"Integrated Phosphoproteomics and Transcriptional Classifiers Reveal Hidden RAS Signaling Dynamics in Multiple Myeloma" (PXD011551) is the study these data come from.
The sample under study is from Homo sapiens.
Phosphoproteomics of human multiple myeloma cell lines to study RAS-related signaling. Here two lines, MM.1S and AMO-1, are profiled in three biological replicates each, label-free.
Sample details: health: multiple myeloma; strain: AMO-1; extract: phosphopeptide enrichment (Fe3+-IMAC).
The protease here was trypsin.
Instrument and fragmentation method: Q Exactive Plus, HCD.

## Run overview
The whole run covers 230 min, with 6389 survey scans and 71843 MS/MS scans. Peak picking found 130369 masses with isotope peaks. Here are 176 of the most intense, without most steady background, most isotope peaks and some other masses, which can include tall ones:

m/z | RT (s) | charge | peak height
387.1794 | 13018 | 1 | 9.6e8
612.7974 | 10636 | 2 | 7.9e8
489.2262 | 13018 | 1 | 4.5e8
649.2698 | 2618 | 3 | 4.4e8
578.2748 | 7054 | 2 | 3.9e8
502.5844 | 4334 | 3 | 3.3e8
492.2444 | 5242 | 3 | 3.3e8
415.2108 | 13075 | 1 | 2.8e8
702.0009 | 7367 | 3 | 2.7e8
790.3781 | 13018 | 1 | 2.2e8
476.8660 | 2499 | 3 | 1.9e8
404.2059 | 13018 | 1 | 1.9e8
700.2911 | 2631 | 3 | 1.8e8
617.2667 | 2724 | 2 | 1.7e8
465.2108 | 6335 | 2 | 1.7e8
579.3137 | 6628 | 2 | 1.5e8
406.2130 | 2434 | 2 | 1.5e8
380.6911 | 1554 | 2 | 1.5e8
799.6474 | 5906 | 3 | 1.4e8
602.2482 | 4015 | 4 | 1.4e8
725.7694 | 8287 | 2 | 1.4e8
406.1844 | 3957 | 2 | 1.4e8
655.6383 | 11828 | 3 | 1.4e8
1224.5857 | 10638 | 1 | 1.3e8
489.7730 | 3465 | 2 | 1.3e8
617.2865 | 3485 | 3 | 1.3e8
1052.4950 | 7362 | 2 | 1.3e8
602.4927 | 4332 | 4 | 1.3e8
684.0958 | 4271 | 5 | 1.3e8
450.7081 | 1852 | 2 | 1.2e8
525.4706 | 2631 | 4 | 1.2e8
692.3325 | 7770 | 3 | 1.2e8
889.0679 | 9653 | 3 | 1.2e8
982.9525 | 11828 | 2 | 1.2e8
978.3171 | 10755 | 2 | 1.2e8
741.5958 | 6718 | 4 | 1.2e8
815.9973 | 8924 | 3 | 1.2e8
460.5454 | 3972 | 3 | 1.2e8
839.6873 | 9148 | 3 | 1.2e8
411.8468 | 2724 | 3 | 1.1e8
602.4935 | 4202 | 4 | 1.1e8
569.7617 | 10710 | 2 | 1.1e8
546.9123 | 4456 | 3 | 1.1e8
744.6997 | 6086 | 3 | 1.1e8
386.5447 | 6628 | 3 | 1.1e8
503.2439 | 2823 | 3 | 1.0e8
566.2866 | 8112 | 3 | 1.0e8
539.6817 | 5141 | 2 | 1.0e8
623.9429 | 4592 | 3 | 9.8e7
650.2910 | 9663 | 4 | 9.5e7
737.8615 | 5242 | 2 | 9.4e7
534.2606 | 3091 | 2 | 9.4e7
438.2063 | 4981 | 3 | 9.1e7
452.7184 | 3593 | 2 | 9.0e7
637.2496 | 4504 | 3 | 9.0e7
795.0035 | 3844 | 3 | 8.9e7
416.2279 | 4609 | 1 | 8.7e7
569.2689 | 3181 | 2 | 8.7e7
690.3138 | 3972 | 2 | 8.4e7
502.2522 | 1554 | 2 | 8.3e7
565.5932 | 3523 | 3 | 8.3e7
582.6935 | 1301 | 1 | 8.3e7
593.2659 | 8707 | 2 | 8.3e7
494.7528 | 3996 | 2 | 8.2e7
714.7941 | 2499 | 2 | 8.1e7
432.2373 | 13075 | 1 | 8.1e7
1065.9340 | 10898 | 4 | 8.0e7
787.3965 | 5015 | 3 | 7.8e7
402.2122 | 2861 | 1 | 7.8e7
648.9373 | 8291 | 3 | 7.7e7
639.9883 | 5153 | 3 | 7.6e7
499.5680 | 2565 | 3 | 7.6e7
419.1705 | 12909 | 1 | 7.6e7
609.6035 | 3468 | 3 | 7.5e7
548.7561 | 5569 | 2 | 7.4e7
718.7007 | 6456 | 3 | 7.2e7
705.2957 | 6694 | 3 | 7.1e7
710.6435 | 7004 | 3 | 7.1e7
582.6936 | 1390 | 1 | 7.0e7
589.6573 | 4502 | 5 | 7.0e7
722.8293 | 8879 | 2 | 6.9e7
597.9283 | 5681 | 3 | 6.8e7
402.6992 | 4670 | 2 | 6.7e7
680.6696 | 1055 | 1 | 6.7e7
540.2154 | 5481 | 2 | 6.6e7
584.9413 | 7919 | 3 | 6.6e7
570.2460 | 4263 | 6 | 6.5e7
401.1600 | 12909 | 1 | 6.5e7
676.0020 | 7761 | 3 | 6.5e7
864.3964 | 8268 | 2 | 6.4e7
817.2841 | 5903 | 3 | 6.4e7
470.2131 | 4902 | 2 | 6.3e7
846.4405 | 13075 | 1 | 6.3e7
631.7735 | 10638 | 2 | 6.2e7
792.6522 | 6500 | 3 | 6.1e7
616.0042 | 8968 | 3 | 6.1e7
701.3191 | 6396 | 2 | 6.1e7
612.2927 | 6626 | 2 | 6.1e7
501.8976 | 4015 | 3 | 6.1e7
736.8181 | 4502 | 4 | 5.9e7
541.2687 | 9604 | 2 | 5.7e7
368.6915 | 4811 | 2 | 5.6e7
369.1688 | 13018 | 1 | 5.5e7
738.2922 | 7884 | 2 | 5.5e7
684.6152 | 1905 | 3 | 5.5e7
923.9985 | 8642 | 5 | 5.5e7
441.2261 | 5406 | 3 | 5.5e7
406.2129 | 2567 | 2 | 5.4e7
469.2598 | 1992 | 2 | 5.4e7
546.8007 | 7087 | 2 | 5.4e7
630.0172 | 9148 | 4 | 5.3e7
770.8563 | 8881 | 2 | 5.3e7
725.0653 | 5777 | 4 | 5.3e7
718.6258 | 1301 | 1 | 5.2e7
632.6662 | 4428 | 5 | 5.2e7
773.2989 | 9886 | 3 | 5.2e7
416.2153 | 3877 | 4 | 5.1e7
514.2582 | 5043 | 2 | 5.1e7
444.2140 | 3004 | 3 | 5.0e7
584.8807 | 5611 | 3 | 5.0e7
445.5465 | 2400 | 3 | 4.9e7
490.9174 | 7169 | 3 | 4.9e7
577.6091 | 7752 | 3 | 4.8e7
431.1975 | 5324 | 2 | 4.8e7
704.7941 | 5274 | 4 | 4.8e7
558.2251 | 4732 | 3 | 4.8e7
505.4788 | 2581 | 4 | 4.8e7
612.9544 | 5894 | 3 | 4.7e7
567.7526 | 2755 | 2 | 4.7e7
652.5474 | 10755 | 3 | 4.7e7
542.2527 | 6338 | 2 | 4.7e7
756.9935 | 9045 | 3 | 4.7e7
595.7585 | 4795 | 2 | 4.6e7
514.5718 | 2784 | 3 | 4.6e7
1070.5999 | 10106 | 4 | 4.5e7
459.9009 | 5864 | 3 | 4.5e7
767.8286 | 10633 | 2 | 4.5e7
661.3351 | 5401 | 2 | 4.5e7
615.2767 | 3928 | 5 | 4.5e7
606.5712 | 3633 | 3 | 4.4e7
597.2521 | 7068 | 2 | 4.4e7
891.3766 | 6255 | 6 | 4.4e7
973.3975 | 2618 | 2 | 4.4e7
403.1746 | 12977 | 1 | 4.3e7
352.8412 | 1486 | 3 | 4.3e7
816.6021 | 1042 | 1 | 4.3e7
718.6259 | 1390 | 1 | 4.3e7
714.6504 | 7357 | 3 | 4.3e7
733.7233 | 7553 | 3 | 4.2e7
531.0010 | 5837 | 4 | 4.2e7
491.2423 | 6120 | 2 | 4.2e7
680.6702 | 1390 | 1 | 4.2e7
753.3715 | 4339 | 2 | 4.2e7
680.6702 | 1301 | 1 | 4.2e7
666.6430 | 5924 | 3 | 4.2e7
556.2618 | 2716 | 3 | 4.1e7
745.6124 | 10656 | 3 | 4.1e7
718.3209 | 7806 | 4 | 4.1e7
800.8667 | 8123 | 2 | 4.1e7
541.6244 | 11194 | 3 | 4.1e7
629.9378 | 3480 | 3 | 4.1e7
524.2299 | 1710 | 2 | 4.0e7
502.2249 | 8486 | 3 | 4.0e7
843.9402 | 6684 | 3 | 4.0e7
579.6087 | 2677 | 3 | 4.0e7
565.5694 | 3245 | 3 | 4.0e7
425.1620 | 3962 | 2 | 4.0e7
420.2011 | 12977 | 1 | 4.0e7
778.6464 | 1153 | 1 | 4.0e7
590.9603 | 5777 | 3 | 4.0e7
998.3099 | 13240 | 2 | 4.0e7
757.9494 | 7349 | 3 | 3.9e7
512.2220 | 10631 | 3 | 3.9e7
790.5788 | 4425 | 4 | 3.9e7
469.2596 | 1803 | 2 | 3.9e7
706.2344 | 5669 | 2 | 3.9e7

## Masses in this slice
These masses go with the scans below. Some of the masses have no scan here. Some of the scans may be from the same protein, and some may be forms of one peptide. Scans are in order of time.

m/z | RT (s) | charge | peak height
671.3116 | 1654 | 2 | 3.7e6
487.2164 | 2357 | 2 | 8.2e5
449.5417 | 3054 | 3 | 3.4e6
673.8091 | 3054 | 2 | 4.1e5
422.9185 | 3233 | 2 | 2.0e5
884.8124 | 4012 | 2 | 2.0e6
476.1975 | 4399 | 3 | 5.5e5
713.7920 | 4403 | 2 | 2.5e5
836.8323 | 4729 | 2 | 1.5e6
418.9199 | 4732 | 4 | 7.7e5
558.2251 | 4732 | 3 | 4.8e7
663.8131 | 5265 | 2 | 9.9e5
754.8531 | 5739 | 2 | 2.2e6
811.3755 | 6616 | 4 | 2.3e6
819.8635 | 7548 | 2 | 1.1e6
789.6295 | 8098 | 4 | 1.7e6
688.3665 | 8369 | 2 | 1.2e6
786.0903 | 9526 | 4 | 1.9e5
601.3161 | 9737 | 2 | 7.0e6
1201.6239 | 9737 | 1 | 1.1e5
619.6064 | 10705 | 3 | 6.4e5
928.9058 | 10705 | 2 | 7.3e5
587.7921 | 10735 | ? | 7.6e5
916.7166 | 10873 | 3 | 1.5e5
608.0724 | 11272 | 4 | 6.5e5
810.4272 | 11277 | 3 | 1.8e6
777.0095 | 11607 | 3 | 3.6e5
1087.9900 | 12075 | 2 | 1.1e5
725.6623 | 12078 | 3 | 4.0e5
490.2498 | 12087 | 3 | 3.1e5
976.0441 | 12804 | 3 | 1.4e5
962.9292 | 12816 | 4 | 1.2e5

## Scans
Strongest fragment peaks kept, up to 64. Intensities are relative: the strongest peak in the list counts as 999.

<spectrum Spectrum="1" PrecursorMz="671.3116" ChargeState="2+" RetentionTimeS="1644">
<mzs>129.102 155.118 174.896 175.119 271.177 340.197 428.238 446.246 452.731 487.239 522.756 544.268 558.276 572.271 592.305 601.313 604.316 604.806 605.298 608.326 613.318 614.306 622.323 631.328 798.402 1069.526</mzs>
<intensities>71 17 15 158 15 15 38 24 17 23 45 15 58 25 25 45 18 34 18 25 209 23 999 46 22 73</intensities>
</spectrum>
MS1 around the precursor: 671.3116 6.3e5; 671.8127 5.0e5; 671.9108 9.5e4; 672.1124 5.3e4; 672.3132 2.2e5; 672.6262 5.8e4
Fragment matches: 175.119 y1, 446.246 y3, 452.731 y7++, 271.177 b3, 428.238 y3-H2O, 487.239 y8-H3PO4++, 522.756 y9-H3PO4++, 558.276 y10-H3PO4++, 340.197 b4-H3PO4, 798.402 b8-H3PO4, 1069.526 b10-H3PO4, 622.323 precursor-H3PO4++
Best hit: KAAS[+79.9663]LTEDRDR
Confidence: 95%
Source protein: Eukaryotic translation initiation factor 4 gamma 1 (EIF4G1, Q04637)

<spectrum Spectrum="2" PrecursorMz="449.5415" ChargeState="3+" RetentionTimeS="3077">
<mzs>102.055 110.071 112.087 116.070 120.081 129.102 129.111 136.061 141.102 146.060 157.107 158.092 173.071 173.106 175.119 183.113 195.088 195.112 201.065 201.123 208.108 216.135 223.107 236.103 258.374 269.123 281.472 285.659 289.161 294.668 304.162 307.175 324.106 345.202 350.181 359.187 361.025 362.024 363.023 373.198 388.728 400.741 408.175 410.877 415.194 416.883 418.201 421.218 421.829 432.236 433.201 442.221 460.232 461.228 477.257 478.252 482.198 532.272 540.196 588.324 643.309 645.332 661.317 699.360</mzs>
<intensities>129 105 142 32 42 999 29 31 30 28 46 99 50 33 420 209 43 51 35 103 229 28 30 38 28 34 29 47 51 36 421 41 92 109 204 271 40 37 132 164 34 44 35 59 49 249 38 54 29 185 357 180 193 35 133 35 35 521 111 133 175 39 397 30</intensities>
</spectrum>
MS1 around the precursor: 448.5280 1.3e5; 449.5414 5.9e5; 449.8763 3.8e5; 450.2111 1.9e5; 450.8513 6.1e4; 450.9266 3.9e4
Fragment matches: 175.119 y1, 304.162 y2, 433.201 y3, 532.272 y4, 661.317 y5, 324.106 b2, 408.175 b6++, 157.107 y1-H2O, 158.092 y1-NH3, 415.194 y3-H2O, 643.309 y5-H2O, 373.198 b3-H3PO4, 460.232 b4-H3PO4, 540.196 b4-H2O, 588.324 b5-H3PO4, 294.668 b5-H3PO4++, 359.187 b6-H3PO4++, 416.883 precursor-H3PO4+++, 216.135 internal SK, 102.055 immonium E, 112.087 immonium R-NH3, 120.081 immonium F
Best hit: RS[+79.9663]FSKEVEER
Confidence: 98%
Source protein: Eukaryotic translation initiation factor 4 gamma 1 (EIF4G1, Q04637)

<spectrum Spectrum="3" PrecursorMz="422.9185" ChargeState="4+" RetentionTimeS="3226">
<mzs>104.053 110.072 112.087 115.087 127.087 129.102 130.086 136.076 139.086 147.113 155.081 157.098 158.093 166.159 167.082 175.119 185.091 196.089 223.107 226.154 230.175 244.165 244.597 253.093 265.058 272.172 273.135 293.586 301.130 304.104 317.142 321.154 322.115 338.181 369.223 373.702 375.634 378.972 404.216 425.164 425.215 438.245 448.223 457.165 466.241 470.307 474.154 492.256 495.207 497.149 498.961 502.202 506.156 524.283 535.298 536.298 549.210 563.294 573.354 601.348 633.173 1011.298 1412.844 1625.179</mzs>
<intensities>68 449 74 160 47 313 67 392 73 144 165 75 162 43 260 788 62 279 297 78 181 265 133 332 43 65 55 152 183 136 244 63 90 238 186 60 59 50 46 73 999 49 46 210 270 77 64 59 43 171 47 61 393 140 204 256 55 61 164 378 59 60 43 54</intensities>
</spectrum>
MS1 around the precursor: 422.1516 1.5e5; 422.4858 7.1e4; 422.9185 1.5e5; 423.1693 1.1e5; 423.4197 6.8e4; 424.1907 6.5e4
Fragment matches: 175.119 y1, 338.181 y2, 425.215 y3, 524.283 y4, 301.130 b2, 495.207 b4, 1011.298 b8, 506.156 b8++, 158.093 y1-NH3, 321.154 y2-NH3, 563.294 y5-H2O, 457.165 b8-H3PO4++, 497.149 b8-H2O++, 273.135 a2, 127.087 internal PG-CO, 129.102 internal GV-CO, 155.081 internal PG, 157.098 internal GV, 104.053 immonium M, 110.072 immonium H, 112.087 immonium R-NH3, 136.076 immonium Y
Best hit: YHGHS[+79.9663]M[+15.9949]SDPGVSYR
Confidence: 55%
Alternative assignments: YHGHSM[+15.9949]S[+79.9663]DPGVSYR, probability 45%
Same sequence; the site is what is uncertain.
Source protein: Pyruvate dehydrogenase E1 component subunit alpha, somatic form, mitochondrial (PDHA1, P08559) (or a close relative)

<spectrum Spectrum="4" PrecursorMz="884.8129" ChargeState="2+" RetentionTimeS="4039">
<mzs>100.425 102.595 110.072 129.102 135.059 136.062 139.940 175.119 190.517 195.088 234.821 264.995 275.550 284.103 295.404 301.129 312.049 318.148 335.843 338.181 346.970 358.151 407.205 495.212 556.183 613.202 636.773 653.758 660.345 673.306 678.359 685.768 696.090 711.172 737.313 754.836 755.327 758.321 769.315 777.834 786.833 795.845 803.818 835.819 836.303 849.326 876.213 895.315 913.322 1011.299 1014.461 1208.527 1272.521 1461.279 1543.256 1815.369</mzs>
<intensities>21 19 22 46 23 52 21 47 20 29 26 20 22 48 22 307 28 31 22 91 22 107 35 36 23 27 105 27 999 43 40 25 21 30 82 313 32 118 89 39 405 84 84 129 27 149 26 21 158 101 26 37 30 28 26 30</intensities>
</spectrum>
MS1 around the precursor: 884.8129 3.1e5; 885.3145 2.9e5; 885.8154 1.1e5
Fragment matches: 175.119 y1, 338.181 y2, 758.321 y6, 301.129 b2, 358.151 b3, 495.212 b4, 1011.299 b8, 407.205 y3-H3PO4, 660.345 y6-H3PO4, 685.768 y12-H3PO4++, 913.322 b8-H3PO4, 835.819 precursor-H3PO4++, 195.088 internal HG, 110.072 immonium H
Best hit: YHGHS[+79.9663]M[+15.9949]SDPGVS[+79.9663]YR
Confidence: 65%
Alternative assignments: YHGHSM[+15.9949]S[+79.9663]DPGVS[+79.9663]YR, probability 35%
Same sequence; the site is what is uncertain.
Source protein: Pyruvate dehydrogenase E1 component subunit alpha, somatic form, mitochondrial (PDHA1, P08559) (or a close relative)

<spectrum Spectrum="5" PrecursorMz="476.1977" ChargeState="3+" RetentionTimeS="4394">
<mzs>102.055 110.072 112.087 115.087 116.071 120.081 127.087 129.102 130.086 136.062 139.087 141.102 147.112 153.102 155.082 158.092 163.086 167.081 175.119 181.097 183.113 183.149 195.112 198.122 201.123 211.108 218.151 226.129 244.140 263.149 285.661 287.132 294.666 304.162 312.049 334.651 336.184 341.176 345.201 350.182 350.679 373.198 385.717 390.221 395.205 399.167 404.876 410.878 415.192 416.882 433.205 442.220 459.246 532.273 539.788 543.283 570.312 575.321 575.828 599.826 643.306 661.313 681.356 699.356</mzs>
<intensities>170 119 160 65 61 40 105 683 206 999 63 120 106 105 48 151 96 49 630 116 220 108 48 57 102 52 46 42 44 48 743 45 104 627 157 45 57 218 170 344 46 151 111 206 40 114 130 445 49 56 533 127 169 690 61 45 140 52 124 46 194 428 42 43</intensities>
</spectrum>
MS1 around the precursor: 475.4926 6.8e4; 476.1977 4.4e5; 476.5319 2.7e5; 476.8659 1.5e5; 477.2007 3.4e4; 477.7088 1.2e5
Compared with scan 2, this peptide measures about 79.97 Da heavier. Shared peaks include that scan's y1, y2, y3, y4 and y5.
Fragment matches: 175.119 y1, 304.162 y2, 433.205 y3, 532.273 y4, 661.313 y5, 395.205 y6++, 158.092 y1-NH3, 287.132 y2-NH3, 415.192 y3-H2O, 643.306 y5-H2O, 226.129 b2-H3PO4, 373.198 b3-H3PO4, 334.651 b5-H3PO4++, 399.167 b6-H3PO4++, 102.055 immonium E, 112.087 immonium R-NH3, 120.081 immonium F
Best hit: RS[+79.9663]FS[+79.9663]KEVEER
Confidence: 99%
Source protein: Eukaryotic translation initiation factor 4 gamma 1 (EIF4G1, Q04637)

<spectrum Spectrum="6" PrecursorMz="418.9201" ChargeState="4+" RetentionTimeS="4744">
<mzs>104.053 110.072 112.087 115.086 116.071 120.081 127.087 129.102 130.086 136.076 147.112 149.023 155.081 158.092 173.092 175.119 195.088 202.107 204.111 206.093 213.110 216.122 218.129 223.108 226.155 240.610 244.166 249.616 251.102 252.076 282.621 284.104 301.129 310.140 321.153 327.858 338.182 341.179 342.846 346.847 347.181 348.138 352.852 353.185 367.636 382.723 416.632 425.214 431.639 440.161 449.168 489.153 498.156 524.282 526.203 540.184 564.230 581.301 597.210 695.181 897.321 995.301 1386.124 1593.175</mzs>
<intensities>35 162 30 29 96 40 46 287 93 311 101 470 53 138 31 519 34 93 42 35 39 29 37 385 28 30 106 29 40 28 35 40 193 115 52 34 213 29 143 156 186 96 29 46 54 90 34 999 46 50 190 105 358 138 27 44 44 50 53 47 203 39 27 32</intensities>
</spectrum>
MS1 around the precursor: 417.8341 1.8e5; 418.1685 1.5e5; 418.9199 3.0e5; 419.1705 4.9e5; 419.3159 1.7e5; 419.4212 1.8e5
Fragment matches: 175.119 y1, 338.182 y2, 425.214 y3, 213.110 y3++, 524.282 y4, 581.301 y5, 301.129 b2, 995.301 b8, 498.156 b8++, 158.092 y1-NH3, 321.153 y2-NH3, 564.230 b5-H3PO4, 282.621 b5-H3PO4++, 348.138 b6-H3PO4++, 431.639 b7-H2O++, 897.321 b8-H3PO4, 449.168 b8-H3PO4++, 489.153 b8-H2O++, 526.203 b10-H3PO4++, 127.087 internal PG-CO, 155.081 internal PG, 195.088 internal HG, 223.108 internal SY-CO, 251.102 internal SY, 341.179 internal PGVS, 104.053 immonium M, 110.072 immonium H, 112.087 immonium R-NH3, 136.076 immonium Y
Best hit: YHGHS[+79.9663]MSDPGVSYR
Confidence: 95%
Source protein: Pyruvate dehydrogenase E1 component subunit alpha, somatic form, mitochondrial (PDHA1, P08559) (or a close relative)

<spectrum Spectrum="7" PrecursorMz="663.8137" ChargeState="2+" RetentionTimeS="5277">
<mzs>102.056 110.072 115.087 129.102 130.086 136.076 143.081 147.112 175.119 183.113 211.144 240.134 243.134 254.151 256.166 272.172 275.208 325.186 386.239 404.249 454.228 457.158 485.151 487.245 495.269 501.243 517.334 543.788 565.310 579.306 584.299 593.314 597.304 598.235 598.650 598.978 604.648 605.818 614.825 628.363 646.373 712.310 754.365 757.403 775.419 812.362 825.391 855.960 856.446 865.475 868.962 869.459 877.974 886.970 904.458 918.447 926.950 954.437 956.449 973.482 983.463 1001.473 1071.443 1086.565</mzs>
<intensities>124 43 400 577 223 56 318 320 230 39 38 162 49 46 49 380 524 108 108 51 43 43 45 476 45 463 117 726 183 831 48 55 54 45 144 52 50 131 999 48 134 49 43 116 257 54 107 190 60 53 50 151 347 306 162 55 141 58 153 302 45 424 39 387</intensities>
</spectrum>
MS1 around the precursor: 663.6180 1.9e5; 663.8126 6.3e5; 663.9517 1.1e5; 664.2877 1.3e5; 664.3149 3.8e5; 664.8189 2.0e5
Fragment matches: 147.112 y1, 275.208 y2, 404.249 y3, 517.334 y4, 646.373 y5, 775.419 y6, 904.458 y7, 143.081 b2, 256.166 b3, 129.102 y1-H2O, 130.086 y1-NH3, 386.239 y3-H2O, 628.363 y5-H2O, 757.403 y6-H2O, 973.482 y8-H3PO4, 487.245 y8-H3PO4++, 1086.565 y9-H3PO4, 543.788 y9-H3PO4++, 579.306 y10-H3PO4++, 325.186 b4-H3PO4, 454.228 b5-H3PO4, 712.310 b7-H3PO4, 825.391 b8-H3PO4, 954.437 b9-H3PO4, 115.087 a2, 614.825 precursor-H3PO4++, 243.134 internal EL, 102.056 immonium E
Best hit: AALS[+79.9663]EEELEKK
Confidence: 99%
Source protein: Eukaryotic translation initiation factor 4 gamma 1 (EIF4G1, Q04637)

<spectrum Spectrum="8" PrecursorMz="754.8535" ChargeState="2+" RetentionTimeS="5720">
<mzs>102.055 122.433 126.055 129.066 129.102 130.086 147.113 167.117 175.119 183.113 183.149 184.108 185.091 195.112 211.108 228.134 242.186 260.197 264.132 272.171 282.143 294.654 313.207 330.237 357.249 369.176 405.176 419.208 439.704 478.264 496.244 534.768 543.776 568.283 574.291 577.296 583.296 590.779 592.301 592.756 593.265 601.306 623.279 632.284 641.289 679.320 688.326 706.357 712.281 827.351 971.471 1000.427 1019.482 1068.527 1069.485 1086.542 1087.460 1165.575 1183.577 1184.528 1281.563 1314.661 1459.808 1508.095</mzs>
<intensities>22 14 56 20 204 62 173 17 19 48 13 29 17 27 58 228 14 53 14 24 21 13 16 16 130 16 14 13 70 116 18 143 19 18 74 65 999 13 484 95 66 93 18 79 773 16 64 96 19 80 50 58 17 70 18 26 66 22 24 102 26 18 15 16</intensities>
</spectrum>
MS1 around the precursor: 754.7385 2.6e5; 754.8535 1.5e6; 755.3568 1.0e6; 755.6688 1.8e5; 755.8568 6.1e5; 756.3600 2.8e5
Fragment matches: 147.113 y1, 260.197 y2, 357.249 y3, 1000.427 y10, 1087.460 y11, 1184.528 y12, 592.756 y12++, 1281.563 y13, 641.289 y13++, 228.134 b2, 129.102 y1-H2O, 130.086 y1-NH3, 242.186 y2-H2O, 593.265 y5-H2O, 1086.542 y12-H3PO4, 543.776 y12-H3PO4++, 1183.577 y13-H3PO4, 592.301 y13-H3PO4++, 632.284 y13-H2O++, 211.108 b2-NH3, 167.117 internal PP-CO, 185.091 internal PS, 195.112 internal PP, 264.132 internal PPS-H2O, 282.143 internal PPS, 369.176 internal PPSS
Best hit: INPPSSGGTSSS[+79.9663]PIK
Confidence: 60%
Alternative assignments: INPPSSGGTSS[+79.9663]SPIK, probability 15%; INPPSSGGTS[+79.9663]SSPIK, probability 10%; INPPSS[+79.9663]GGTSSSPIK, probability 5%
Same sequence; the site is what is uncertain.
Source protein: POU domain, class 2, transcription factor 1 (POU2F1, P14859)

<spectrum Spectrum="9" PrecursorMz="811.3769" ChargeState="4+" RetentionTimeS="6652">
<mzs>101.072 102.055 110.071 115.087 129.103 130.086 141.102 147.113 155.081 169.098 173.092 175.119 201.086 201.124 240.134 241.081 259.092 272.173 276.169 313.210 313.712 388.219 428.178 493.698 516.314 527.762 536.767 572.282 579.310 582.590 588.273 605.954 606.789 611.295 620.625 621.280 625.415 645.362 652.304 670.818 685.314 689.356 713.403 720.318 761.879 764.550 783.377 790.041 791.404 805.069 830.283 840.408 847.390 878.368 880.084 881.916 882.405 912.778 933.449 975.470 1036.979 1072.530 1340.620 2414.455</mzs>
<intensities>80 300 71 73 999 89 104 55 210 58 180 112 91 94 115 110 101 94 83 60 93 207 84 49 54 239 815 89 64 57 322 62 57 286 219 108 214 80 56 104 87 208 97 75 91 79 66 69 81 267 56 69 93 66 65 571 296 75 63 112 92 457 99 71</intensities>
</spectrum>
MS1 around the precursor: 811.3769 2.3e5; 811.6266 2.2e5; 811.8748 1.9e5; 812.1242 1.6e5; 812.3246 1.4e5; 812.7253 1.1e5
Fragment matches: 147.113 y1, 388.219 y4, 516.314 y5, 645.362 y6, 975.470 y10, 1072.530 y11, 536.767 y11++, 572.282 y12++, 606.789 b11++, 1340.620 b12, 670.818 b12++, 783.377 b14++, 847.390 b15++, 129.103 y1-H2O, 130.086 y1-NH3, 527.762 y11-H2O++, 881.916 b16-H3PO4++, 1036.979 b20-H3PO4++, 240.134 internal PAA, 428.178 internal PGGTD, 101.072 immonium Q, 102.055 immonium E
Best hit: [+42.0106]-MEEGGRDKAPVQPQQS[+79.9663]PAAAPGGTDEKPSGK
Confidence: 90%
Source protein: 26S proteasome non-ATPase regulatory subunit 2 (PSMD2, Q13200)

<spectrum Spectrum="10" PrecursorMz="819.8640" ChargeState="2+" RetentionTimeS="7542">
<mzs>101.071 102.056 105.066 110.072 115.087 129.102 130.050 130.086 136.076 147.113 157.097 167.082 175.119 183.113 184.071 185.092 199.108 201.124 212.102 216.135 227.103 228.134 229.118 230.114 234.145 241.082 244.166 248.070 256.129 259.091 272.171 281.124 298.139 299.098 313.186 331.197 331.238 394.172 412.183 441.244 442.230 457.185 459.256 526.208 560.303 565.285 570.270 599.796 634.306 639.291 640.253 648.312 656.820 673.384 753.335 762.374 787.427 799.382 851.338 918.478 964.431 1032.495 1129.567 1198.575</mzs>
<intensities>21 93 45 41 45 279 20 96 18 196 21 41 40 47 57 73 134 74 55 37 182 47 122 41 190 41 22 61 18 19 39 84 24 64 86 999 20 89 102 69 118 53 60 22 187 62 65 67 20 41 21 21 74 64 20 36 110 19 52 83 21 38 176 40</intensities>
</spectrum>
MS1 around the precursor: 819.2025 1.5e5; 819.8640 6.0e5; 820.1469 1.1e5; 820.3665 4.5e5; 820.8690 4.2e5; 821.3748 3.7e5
Fragment matches: 147.113 y1, 234.145 y2, 331.197 y3, 459.256 y4, 560.303 y5, 673.384 y6, 787.427 y7, 918.478 y8, 1129.567 y10, 565.285 y10++, 229.118 b2, 129.102 y1-H2O, 130.086 y1-NH3, 216.135 y2-H2O, 313.186 y3-H2O, 441.244 y4-H2O, 442.230 y4-NH3, 599.796 y11-H3PO4++, 656.820 y12-H3PO4++, 412.183 b4-H3PO4, 201.124 a2, 157.097 internal PS-CO, 167.082 internal PS-H2O, 185.092 internal PS, 212.102 internal PN, 228.134 internal NI, 230.114 internal TQ, 457.185 internal PNMN, 570.270 internal PNMNI, 101.071 immonium Q
Best hit: LDNS[+79.9663]PNMNITQPSK
Confidence: 99%
Source protein: Nuclear receptor coactivator 3 (NCOA3, Q9Y6Q9)

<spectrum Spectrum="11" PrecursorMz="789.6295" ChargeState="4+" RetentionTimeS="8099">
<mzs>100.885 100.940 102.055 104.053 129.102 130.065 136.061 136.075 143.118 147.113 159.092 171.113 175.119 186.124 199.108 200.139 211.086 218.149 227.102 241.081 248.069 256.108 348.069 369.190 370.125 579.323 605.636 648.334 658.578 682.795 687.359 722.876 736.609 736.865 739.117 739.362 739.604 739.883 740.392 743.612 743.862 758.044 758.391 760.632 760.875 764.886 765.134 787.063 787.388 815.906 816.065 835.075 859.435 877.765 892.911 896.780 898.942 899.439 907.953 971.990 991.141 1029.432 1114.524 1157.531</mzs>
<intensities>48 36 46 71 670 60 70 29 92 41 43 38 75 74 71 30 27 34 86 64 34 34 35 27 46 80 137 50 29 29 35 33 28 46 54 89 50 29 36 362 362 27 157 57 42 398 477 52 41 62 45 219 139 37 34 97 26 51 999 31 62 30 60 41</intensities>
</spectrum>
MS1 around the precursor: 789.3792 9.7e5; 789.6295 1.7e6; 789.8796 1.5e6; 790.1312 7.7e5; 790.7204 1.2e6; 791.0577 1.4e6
Fragment matches: 175.119 y1, 579.323 y11++, 687.359 y13++, 722.876 y14++, 758.391 y15++, 815.906 y16++, 859.435 y17++, 907.953 y18++, 605.636 y18+++, 971.990 y19++, 648.334 y19+++, 758.044 y24+++, 787.063 y25+++, 816.065 y26+++, 835.075 y27+++, 877.765 y28+++, 896.780 y29+++, 898.942 y18-H2O++, 369.190 b3-H3PO4, 899.439 b10-H3PO4, 1114.524 b13-H3PO4, 764.886 precursor-H3PO4++++, 186.124 internal GK, 200.139 internal AK, 102.055 immonium E, 159.092 immonium W, 765.134 precursor-H3PO4++++ iso1
Best hit: LS[+79.9663]WGKGSSGGSGAKPSDAASEAARPATSTLNR picked at isotope +1
Confidence: 40%
Alternative assignments: LSWGKGS[+79.9663]SGGSGAKPSDAASEAARPATSTLNR picked at isotope +1, probability 30%; LSWGKGSS[+79.9663]GGSGAKPSDAASEAARPATSTLNR picked at isotope +1, probability 20%; LSWGKGSSGGS[+79.9663]GAKPSDAASEAARPATSTLNR picked at isotope +1, probability 5%
Same sequence; the site is what is uncertain.
Source protein: Eukaryotic translation initiation factor 4 gamma 1 (EIF4G1, Q04637)

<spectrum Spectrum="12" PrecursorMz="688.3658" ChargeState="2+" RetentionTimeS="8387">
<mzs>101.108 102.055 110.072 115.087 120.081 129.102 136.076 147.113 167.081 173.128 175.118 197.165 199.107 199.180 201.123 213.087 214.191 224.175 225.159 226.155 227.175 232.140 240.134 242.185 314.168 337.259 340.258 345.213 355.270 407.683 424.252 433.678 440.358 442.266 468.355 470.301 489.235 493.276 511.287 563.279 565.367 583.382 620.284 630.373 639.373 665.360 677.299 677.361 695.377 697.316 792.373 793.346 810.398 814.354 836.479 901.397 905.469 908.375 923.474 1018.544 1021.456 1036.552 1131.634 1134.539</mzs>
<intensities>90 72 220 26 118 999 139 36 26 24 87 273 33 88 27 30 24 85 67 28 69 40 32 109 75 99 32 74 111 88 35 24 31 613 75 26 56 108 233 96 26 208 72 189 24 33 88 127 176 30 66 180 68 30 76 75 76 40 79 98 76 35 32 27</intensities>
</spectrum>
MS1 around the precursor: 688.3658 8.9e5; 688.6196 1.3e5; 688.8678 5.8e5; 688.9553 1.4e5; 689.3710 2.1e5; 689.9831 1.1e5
Fragment matches: 147.113 y1, 345.213 y3, 442.266 y4, 793.346 y7, 908.375 y8, 1021.456 y9, 1134.539 y10, 242.185 b2, 355.270 b3, 468.355 b4, 583.382 b5, 129.102 y1-H2O, 424.252 y4-H2O, 511.287 y5-H3PO4, 695.377 y7-H3PO4, 810.398 y8-H3PO4, 923.474 y9-H3PO4, 1036.552 y10-H3PO4, 224.175 b2-H2O, 225.159 b2-NH3, 337.259 b3-H2O, 565.367 b5-H2O, 836.479 b8-H3PO4, 1131.634 b11-H3PO4, 101.108 a1, 214.191 a2, 440.358 a4, 639.373 precursor-H3PO4++, 199.107 internal PT, 199.180 internal LL-CO, 213.087 internal DP, 227.175 internal LL, 340.258 internal LLL
Best hit: KLLLDPSS[+79.9663]PPTK
Confidence: 95%
Source protein: Ragulator complex protein LAMTOR1 (LAMTOR1, Q6IAA8)

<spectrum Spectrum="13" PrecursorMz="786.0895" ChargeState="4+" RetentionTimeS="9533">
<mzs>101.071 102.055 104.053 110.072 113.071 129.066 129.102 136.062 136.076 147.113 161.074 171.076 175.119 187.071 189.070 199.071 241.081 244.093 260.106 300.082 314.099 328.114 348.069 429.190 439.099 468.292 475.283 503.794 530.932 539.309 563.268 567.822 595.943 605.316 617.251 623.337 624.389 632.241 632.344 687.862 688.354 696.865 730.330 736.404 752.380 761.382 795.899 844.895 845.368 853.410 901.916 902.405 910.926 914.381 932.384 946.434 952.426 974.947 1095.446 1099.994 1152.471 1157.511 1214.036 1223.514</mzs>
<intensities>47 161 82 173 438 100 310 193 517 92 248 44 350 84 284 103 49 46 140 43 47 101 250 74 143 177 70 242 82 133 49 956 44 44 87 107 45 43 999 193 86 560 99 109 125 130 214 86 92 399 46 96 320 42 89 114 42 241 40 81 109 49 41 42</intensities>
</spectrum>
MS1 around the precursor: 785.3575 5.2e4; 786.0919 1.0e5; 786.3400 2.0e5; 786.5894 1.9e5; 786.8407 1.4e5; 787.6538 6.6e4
Fragment matches: 175.119 y1, 468.292 y4, 624.389 y5, 475.283 y8++, 503.794 y9++, 539.309 y10++, 567.822 y11++, 632.344 y12++, 696.865 y13++, 761.382 y14++, 844.895 y15++, 902.405 y16++, 189.070 b2, 260.106 b3, 617.251 b6, 730.330 b7, 845.368 b8, 932.384 b9, 1095.446 b10, 1152.471 b11, 1223.514 b12, 736.404 y6-NH3, 623.337 y12-H2O++, 687.862 y13-H2O++, 688.354 y13-NH3++, 752.380 y14-H2O++, 795.899 y15-H3PO4++, 853.410 y16-H3PO4++, 910.926 y17-H3PO4++, 946.434 y18-H3PO4++, 974.947 y19-H3PO4++, 1099.994 y21-H3PO4++, 1157.511 y22-H3PO4++, 914.381 b9-H2O, 161.074 a2, 101.071 internal GA-CO, 129.066 internal GA, 187.071 internal AD, 244.093 internal GAD, 429.190 internal AYGH, 102.055 immonium E, 104.053 immonium M, 110.072 immonium H, 136.076 immonium Y
Best hit: GMAYGHIDSYGADDS[+79.9663]EEEGAGPVERPPVR
Confidence: 99%
Source protein: E3 ubiquitin-protein ligase Praja-1 (PJA1, Q8NG27)

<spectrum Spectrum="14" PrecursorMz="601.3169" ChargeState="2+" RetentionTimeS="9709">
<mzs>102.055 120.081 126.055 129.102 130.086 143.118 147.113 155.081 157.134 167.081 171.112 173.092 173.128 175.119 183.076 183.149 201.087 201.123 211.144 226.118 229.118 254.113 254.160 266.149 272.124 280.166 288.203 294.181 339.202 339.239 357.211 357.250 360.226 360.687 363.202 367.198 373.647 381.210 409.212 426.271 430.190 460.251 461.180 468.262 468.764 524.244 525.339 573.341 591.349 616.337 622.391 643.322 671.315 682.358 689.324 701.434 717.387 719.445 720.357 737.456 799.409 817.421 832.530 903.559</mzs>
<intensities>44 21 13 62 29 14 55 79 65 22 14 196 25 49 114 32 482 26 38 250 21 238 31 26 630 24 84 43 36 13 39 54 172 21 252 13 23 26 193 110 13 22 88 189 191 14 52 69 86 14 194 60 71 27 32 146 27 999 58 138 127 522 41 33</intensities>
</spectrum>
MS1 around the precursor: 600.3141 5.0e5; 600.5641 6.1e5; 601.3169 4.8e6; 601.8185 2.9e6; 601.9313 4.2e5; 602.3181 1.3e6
Fragment matches: 147.113 y1, 357.250 y3, 524.244 y4, 360.687 y6++, 817.421 y7, 409.212 y7++, 201.087 b2, 272.124 b3, 129.102 y1-H2O, 130.086 y1-NH3, 339.239 y3-H2O, 426.271 y4-H3PO4, 525.339 y5-H3PO4, 622.391 y6-H3PO4, 719.445 y7-H3PO4, 799.409 y7-H2O, 360.226 y7-H3PO4++, 832.530 y8-H3PO4, 903.559 y9-H3PO4, 183.076 b2-H2O, 254.113 b3-H2O, 367.198 b4-H2O, 102.055 a1, 173.092 a2, 183.149 internal LP-CO, 211.144 internal LP, 294.181 internal PPV, 461.180 internal PPVS[+79.9663], 671.315 internal PPVS[+79.9663]PL
Best hit: EAALPPVS[+79.9663]PLK
Confidence: 99%
Source protein: Eukaryotic translation initiation factor 4 gamma 1 (EIF4G1, Q04637)

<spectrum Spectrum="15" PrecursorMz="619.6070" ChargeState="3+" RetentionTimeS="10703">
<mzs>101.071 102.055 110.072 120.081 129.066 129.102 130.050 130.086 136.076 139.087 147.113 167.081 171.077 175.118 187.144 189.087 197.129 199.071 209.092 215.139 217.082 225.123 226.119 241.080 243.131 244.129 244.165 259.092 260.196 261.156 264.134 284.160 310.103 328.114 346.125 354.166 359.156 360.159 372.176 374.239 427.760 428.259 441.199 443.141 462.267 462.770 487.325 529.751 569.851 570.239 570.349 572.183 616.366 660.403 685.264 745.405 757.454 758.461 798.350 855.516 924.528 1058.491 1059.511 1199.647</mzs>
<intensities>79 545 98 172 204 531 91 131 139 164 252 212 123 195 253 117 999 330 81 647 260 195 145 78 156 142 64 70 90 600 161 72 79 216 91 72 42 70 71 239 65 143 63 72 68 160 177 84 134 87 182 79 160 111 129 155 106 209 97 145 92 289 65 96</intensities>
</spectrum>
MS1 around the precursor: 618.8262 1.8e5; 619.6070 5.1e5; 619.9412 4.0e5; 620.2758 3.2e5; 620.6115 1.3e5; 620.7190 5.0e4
Fragment matches: 147.113 y1, 261.156 y2, 374.239 y3, 487.325 y4, 244.165 y4++, 616.366 y5, 745.405 y6, 243.131 b2, 372.176 b3, 129.102 y1-H2O, 130.086 y1-NH3, 244.129 y2-NH3, 1058.491 y9-H3PO4, 529.751 y9-H3PO4++, 225.123 b2-H2O, 354.166 b3-H2O, 441.199 b4-H2O, 570.239 b5-H2O, 798.350 b7-H2O, 102.055 a1, 215.139 a2, 328.114 internal ESE-H2O, 346.125 internal ESE
Best hit: EIESEIDS[+79.9663]EEELINK
Confidence: 95%
Source protein: DNA replication licensing factor MCM6 (MCM6, Q14566)

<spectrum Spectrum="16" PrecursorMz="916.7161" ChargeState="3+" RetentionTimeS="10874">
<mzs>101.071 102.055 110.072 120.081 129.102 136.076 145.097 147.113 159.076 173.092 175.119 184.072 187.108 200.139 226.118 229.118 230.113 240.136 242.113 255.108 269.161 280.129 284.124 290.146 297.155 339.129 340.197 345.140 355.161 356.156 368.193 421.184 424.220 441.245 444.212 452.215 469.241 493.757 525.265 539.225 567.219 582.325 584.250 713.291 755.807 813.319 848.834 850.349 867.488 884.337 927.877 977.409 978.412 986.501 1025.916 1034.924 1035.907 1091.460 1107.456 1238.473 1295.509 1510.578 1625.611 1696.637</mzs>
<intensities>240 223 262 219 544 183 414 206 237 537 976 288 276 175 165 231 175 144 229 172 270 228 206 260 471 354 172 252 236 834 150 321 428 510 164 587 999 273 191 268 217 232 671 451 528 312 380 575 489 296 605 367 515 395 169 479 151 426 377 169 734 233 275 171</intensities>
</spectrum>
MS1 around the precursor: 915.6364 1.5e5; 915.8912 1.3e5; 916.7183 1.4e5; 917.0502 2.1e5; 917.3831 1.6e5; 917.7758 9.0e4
Fragment matches: 175.119 y1, 290.146 y2, 421.184 y3, 584.250 y4, 713.291 y5, 850.349 y6, 978.412 y7, 1107.456 y8, 1238.473 y9, 1295.509 y10, 1510.578 y12, 755.807 y12++, 1625.611 y13, 813.319 y13++, 1696.637 y14, 848.834 y14++, 927.877 y16++, 977.409 y17++, 1034.924 y18++, 1091.460 y19++, 173.092 b2, 567.219 b5, 1025.916 y18-H2O++, 242.113 b3-H3PO4, 356.156 b4-H3PO4, 469.241 b5-H3PO4, 582.325 b6-H3PO4, 145.097 a2, 539.225 a5, 159.076 internal SA, 187.108 internal VS, 229.118 internal ID, 230.113 internal SAA, 345.140 internal SAAD, 101.071 immonium Q, 102.055 immonium E, 110.072 immonium H, 136.076 immonium Y
Best hit: TAS[+79.9663]NIIDVSAADSQGMEQHEYMDR
Confidence: 98%
Source protein: Ragulator complex protein LAMTOR1 (LAMTOR1, Q6IAA8)

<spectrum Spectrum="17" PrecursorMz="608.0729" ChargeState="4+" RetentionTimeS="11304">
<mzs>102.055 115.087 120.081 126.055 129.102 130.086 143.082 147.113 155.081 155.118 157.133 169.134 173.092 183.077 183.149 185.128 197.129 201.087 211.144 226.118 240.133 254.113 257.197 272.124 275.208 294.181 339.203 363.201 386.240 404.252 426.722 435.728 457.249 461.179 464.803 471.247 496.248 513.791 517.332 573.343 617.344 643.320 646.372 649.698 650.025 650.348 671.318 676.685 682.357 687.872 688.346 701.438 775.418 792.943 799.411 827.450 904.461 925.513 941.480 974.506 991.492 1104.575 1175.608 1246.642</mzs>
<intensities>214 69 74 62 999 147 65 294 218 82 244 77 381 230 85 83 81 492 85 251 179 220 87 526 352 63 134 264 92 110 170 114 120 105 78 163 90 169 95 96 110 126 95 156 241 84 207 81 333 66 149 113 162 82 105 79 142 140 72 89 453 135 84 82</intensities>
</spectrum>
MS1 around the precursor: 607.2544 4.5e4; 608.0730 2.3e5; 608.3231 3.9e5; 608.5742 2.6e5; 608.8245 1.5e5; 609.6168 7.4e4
Compared with scan 7, the neutral mass is about 1102.65 Da heavier. Shared peaks include that scan's y1, y2, y3, y4, y5, y6 and y7.
Fragment matches: 147.113 y1, 275.208 y2, 404.252 y3, 517.332 y4, 646.372 y5, 775.418 y6, 904.461 y7, 991.492 y8, 496.248 y8++, 1104.575 y9, 1175.608 y10, 1246.642 y11, 687.872 y12++, 792.943 y14++, 974.506 y17++, 682.357 y18+++, 201.087 b2, 272.124 b3, 129.102 y1-H2O, 130.086 y1-NH3, 257.197 y2-H2O, 386.240 y3-H2O, 827.450 y15-H3PO4++, 925.513 y17-H3PO4++, 183.077 b2-H2O, 254.113 b3-H2O, 102.055 a1, 173.092 a2, 115.087 internal AA-CO, 143.082 internal AA, 157.133 internal AL-CO, 169.134 internal PV-CO, 183.149 internal LP-CO, 185.128 internal AL, 197.129 internal PV, 211.144 internal LP, 294.181 internal PPV, 461.179 internal PPVS[+79.9663], 671.318 internal PPVS[+79.9663]PL
Best hit: EAALPPVS[+79.9663]PLKAALSEEELEKK
Confidence: 99%
Source protein: Eukaryotic translation initiation factor 4 gamma 1 (EIF4G1, Q04637)

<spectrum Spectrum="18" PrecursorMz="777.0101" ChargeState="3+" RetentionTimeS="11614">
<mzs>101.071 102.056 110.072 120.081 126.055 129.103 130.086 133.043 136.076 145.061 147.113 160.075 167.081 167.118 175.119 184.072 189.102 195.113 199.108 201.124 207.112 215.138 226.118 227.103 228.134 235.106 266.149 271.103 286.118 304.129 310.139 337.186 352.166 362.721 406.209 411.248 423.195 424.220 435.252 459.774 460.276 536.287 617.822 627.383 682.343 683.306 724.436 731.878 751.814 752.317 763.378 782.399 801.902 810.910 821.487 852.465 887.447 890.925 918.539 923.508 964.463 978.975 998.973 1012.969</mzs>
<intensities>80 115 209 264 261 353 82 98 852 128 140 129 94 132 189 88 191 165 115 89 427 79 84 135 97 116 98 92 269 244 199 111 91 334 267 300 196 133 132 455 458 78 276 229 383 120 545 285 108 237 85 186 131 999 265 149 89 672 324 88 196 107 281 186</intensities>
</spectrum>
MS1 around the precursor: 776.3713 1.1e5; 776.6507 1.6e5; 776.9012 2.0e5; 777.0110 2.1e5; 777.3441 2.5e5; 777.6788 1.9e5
Fragment matches: 175.119 y1, 435.252 y7++, 536.287 y9++, 617.822 y10++, 682.343 y11++, 731.878 y12++, 782.399 y13++, 810.910 y14++, 890.925 y15++, 964.463 y16++, 235.106 b2, 852.465 y7-NH3, 923.508 y8-NH3, 801.902 y14-H2O++, 998.973 y17-H3PO4++, 304.129 b3-H3PO4, 207.112 a2, 199.108 internal PE-CO, 201.124 internal TV, 227.103 internal PE, 102.056 immonium E, 120.081 immonium F, 133.043 immonium C(cam), 136.076 immonium Y
Best hit: AYS[+79.9663]FC[+57.0215]GTVEYMAPEVVNRR
Confidence: 99%
Source protein: Ribosomal protein S6 kinase alpha-3 (RPS6KA3, P51812) (or a close relative)

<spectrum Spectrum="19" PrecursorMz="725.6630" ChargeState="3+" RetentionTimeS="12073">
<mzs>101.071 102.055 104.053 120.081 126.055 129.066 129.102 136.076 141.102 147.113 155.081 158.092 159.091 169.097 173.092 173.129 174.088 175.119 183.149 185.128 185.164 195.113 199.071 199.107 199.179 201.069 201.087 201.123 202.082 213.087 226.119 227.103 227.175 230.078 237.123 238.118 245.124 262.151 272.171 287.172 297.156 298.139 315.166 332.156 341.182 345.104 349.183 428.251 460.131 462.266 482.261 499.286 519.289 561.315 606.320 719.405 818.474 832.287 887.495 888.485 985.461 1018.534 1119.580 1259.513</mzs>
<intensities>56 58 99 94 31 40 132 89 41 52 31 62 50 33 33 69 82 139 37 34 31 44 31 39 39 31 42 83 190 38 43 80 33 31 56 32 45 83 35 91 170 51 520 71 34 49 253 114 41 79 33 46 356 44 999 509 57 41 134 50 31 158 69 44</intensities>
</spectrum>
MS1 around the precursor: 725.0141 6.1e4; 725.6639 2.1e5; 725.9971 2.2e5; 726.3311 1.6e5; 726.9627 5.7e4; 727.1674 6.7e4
Fragment matches: 175.119 y1, 262.151 y2, 349.183 y3, 462.266 y4, 519.289 y5, 606.320 y6, 719.405 y7, 818.474 y8, 202.082 b2, 315.166 b3, 428.251 b4, 499.286 b5, 158.092 y1-NH3, 245.124 y2-NH3, 332.156 y3-NH3, 887.495 y9-H3PO4, 1018.534 y10-H3PO4, 1119.580 y11-H3PO4, 297.156 b3-H2O, 298.139 b3-NH3, 482.261 b5-NH3, 1259.513 b13-H3PO4, 174.088 a2, 287.172 a3, 101.071 internal AG-CO, 129.066 internal AG, 173.129 internal SL-CO, 185.128 internal LA, 199.179 internal LL-CO, 201.123 internal SL, 227.175 internal LL, 230.078 internal GGD, 345.104 internal GGDD, 104.053 immonium M
Best hit: NSLLAGGDDDTMS[+79.9663]VISGISSR
Confidence: 99%
Source protein: Cohesin subunit SA-2 (STAG2, Q8N3U4)

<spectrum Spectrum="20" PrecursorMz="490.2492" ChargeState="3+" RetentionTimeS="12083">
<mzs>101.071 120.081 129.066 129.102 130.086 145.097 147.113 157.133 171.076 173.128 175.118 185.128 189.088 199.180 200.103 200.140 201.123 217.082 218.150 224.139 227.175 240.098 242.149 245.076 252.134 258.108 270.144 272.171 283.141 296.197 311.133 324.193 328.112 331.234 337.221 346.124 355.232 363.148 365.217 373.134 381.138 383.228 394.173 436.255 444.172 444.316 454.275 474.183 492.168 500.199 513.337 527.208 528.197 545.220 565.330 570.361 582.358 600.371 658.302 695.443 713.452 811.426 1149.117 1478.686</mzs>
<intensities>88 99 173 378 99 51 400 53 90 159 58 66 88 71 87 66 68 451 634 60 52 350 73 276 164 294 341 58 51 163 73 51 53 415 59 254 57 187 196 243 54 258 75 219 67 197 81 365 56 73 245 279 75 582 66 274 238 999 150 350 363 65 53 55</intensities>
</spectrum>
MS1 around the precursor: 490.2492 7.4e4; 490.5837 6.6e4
Fragment matches: 147.113 y1, 218.150 y2, 331.234 y3, 444.316 y4, 811.426 y7, 217.082 b2, 346.124 b3, 474.183 b4, 545.220 b5, 658.302 b6, 129.102 y1-H2O, 130.086 y1-NH3, 200.140 y2-H2O, 201.123 y2-NH3, 513.337 y5-H3PO4, 600.371 y6-H3PO4, 713.452 y7-H3PO4, 328.112 b3-H2O, 527.208 b5-H2O, 528.197 b5-NH3, 189.088 a2, 157.133 internal AL-CO, 185.128 internal AL, 199.180 internal LL-CO, 200.103 internal QA, 227.175 internal LL, 240.098 internal EQ-H2O, 245.076 internal DE, 258.108 internal EQ, 373.134 internal DEQ, 394.173 internal S[+79.9663]IL, 444.172 internal DEQA, 101.071 immonium Q
Best hit: TDEQALLSS[+79.9663]ILAK
Confidence: 80%
Alternative assignments: TDEQALLS[+79.9663]SILAK, probability 20%
Same sequence; the site is what is uncertain.
Source protein: Ragulator complex protein LAMTOR1 (LAMTOR1, Q6IAA8)

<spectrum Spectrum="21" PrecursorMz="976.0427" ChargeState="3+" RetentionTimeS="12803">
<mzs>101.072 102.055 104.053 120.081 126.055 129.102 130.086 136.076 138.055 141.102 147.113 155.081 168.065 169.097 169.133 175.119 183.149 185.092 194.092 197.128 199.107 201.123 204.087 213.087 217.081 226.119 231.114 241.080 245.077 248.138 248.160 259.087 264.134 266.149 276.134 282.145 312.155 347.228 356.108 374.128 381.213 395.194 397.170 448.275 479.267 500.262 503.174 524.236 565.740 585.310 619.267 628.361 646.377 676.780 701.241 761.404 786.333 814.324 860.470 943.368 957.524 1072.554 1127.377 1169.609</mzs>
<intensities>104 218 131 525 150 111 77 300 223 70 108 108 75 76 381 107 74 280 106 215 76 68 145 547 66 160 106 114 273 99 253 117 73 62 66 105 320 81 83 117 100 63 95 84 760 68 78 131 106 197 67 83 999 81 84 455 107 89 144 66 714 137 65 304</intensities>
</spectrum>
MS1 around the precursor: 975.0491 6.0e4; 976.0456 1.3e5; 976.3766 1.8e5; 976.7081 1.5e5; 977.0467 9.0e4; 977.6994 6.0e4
Fragment matches: 147.113 y1, 248.160 y2, 347.228 y3, 448.275 y4, 646.377 y6, 761.404 y7, 860.470 y8, 957.524 y9, 479.267 y9++, 1072.554 y10, 1169.609 y11, 585.310 y11++, 276.134 b2, 129.102 y1-H2O, 130.086 y1-NH3, 628.361 y6-H2O, 503.174 b4-NH3, 101.072 a1, 248.138 a2, 169.133 internal PV-CO, 185.092 internal PD-CO, 197.128 internal PV, 199.107 internal PT, 201.123 internal TV, 213.087 internal PD, 217.081 internal DE-CO, 245.077 internal DE, 312.155 internal DPV, 524.236 internal PDPVD, 102.055 immonium E, 104.053 immonium M, 120.081 immonium F
Best hit: QFDEES[+79.9663]LES[+79.9663]FS[+79.9663]SMPDPVDPTTVTK
Confidence: 35%
Alternative assignments: QFDEES[+79.9663]LES[+79.9663]FSS[+79.9663]MPDPVDPTTVTK, probability 35%; QFDEES[+79.9663]LESFS[+79.9663]S[+79.9663]MPDPVDPTTVTK, probability 25%
Same sequence; the site is what is uncertain.
Source protein: Pericentriolar material 1 protein (PCM1, Q15154)

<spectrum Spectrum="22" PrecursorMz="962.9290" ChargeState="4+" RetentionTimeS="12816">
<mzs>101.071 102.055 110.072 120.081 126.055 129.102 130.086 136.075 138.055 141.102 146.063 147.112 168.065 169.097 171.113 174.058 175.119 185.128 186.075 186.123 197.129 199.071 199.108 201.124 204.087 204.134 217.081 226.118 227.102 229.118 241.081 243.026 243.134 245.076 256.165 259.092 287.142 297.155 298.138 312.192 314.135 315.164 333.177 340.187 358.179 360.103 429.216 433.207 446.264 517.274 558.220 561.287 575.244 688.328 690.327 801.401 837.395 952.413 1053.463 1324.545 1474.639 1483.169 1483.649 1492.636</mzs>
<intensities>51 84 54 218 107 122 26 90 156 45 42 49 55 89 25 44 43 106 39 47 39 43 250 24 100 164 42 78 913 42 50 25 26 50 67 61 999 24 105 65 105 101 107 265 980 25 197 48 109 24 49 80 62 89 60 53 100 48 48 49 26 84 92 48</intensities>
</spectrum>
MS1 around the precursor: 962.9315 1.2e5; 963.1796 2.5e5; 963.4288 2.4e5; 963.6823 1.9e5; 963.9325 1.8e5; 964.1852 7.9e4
Fragment matches: 147.112 y1, 204.134 y2, 333.177 y3, 446.264 y4, 561.287 y5, 690.327 y6, 837.395 y7, 1053.463 y9, 1492.636 y25++, 174.058 b1, 287.142 b2, 358.179 b3, 429.216 b4, 129.102 y1-H2O, 130.086 y1-NH3, 186.123 y2-H2O, 315.164 y3-H2O, 1324.545 y12-H3PO4, 146.063 a1, 141.102 internal AP-CO, 169.097 internal AP, 171.113 internal PT-CO, 185.128 internal IA, 199.071 internal TD-H2O, 199.108 internal PT, 201.124 internal DI-CO, 217.081 internal TD, 227.102 internal PE, 229.118 internal DI, 243.134 internal EI, 245.076 internal ED, 256.165 internal IAA, 298.138 internal APE, 312.192 internal IPT, 314.135 internal PTD, 340.187 internal PEI, 575.244 internal PTDFN, 688.328 internal PTDFNL, 101.071 immonium Q, 102.055 immonium E, 110.072 immonium H, 120.081 immonium F
Best hit: [+42.0106]-MIAAPEIPTDFNLLQESETHFS[+79.9663]SDTDFEDIEGK
Confidence: 35%
Alternative assignments: [+42.0106]-MIAAPEIPTDFNLLQESETHFSS[+79.9663]DTDFEDIEGK, probability 35%; [+42.0106]-MIAAPEIPTDFNLLQES[+79.9663]ETHFSSDTDFEDIEGK, probability 10%; [+42.0106]-MIAAPEIPTDFNLLQESET[+79.9663]HFSSDTDFEDIEGK, probability 5%; anything else, probability 15%
Same sequence; the site is what is uncertain.
Source protein: Cohesin subunit SA-2 (STAG2, Q8N3U4)

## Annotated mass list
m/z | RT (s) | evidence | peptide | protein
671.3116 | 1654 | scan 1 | KAAS[+79.9663]LTEDRDR | EIF4G1
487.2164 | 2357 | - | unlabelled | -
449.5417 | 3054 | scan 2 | RS[+79.9663]FSKEVEER | EIF4G1
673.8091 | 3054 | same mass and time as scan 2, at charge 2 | RS[+79.9663]FSKEVEER | EIF4G1
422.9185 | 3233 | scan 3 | YHGHS[+79.9663]M[+15.9949]SDPGVSYR (site uncertain) | PDHA1 (or a close relative)
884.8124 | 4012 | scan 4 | YHGHS[+79.9663]M[+15.9949]SDPGVS[+79.9663]YR (site uncertain) | PDHA1 (or a close relative)
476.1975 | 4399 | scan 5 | RS[+79.9663]FS[+79.9663]KEVEER | EIF4G1
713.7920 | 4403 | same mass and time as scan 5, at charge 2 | RS[+79.9663]FS[+79.9663]KEVEER | EIF4G1
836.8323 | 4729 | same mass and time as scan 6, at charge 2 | YHGHS[+79.9663]MSDPGVSYR | PDHA1 (or a close relative)
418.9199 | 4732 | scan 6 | YHGHS[+79.9663]MSDPGVSYR | PDHA1 (or a close relative)
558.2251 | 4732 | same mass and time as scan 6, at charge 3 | YHGHS[+79.9663]MSDPGVSYR | PDHA1 (or a close relative)
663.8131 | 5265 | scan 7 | AALS[+79.9663]EEELEKK | EIF4G1
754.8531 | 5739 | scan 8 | INPPSSGGTSSS[+79.9663]PIK (site uncertain) | POU2F1
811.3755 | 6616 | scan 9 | [+42.0106]-MEEGGRDKAPVQPQQS[+79.9663]PAAAPGGTDEKPSGK | PSMD2
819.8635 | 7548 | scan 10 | LDNS[+79.9663]PNMNITQPSK | NCOA3
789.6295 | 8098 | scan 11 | LS[+79.9663]WGKGSSGGSGAKPSDAASEAARPATSTLNR picked at isotope +1 (site uncertain) | EIF4G1
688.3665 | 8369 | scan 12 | KLLLDPSS[+79.9663]PPTK | LAMTOR1
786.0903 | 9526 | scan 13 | GMAYGHIDSYGADDS[+79.9663]EEEGAGPVERPPVR | PJA1
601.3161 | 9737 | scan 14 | EAALPPVS[+79.9663]PLK | EIF4G1
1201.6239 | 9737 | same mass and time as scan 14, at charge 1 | EAALPPVS[+79.9663]PLK | EIF4G1
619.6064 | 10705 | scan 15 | EIESEIDS[+79.9663]EEELINK | MCM6
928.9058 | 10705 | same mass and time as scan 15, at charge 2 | EIESEIDS[+79.9663]EEELINK | MCM6
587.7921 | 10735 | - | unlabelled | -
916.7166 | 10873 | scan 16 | TAS[+79.9663]NIIDVSAADSQGMEQHEYMDR | LAMTOR1
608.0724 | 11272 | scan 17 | EAALPPVS[+79.9663]PLKAALSEEELEKK | EIF4G1
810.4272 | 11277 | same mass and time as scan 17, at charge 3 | EAALPPVS[+79.9663]PLKAALSEEELEKK | EIF4G1
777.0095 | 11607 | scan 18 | AYS[+79.9663]FC[+57.0215]GTVEYMAPEVVNRR | RPS6KA3 (or a close relative)
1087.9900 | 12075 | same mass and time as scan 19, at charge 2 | NSLLAGGDDDTMS[+79.9663]VISGISSR | STAG2
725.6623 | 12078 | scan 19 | NSLLAGGDDDTMS[+79.9663]VISGISSR | STAG2
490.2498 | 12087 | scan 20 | TDEQALLSS[+79.9663]ILAK (site uncertain) | LAMTOR1
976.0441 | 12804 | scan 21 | QFDEES[+79.9663]LES[+79.9663]FS[+79.9663]SMPDPVDPTTVTK (site uncertain) | PCM1
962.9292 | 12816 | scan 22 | [+42.0106]-MIAAPEIPTDFNLLQESETHFS[+79.9663]SDTDFEDIEGK (site uncertain) | STAG2

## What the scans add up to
- Scans 1, 2, 5, 7, 11, 14 and 17: 6 peptides of Eukaryotic translation initiation factor 4 gamma 1 (EIF4G1, Q04637). These scans cover residues 1091-1122, 1184-1193, 1206-1216 and 1224-1245 of its 1599 residues.
- Scans 12, 16 and 20: 3 peptides of Ragulator complex protein LAMTOR1 (LAMTOR1, Q6IAA8). These scans cover residues 20-31 and 48-84 of its 161 residues.
- Scans 19 and 22: 2 peptides of Cohesin subunit SA-2 (STAG2, Q8N3U4). These scans cover residues 1-33 and 1046-1066 of its 1231 residues.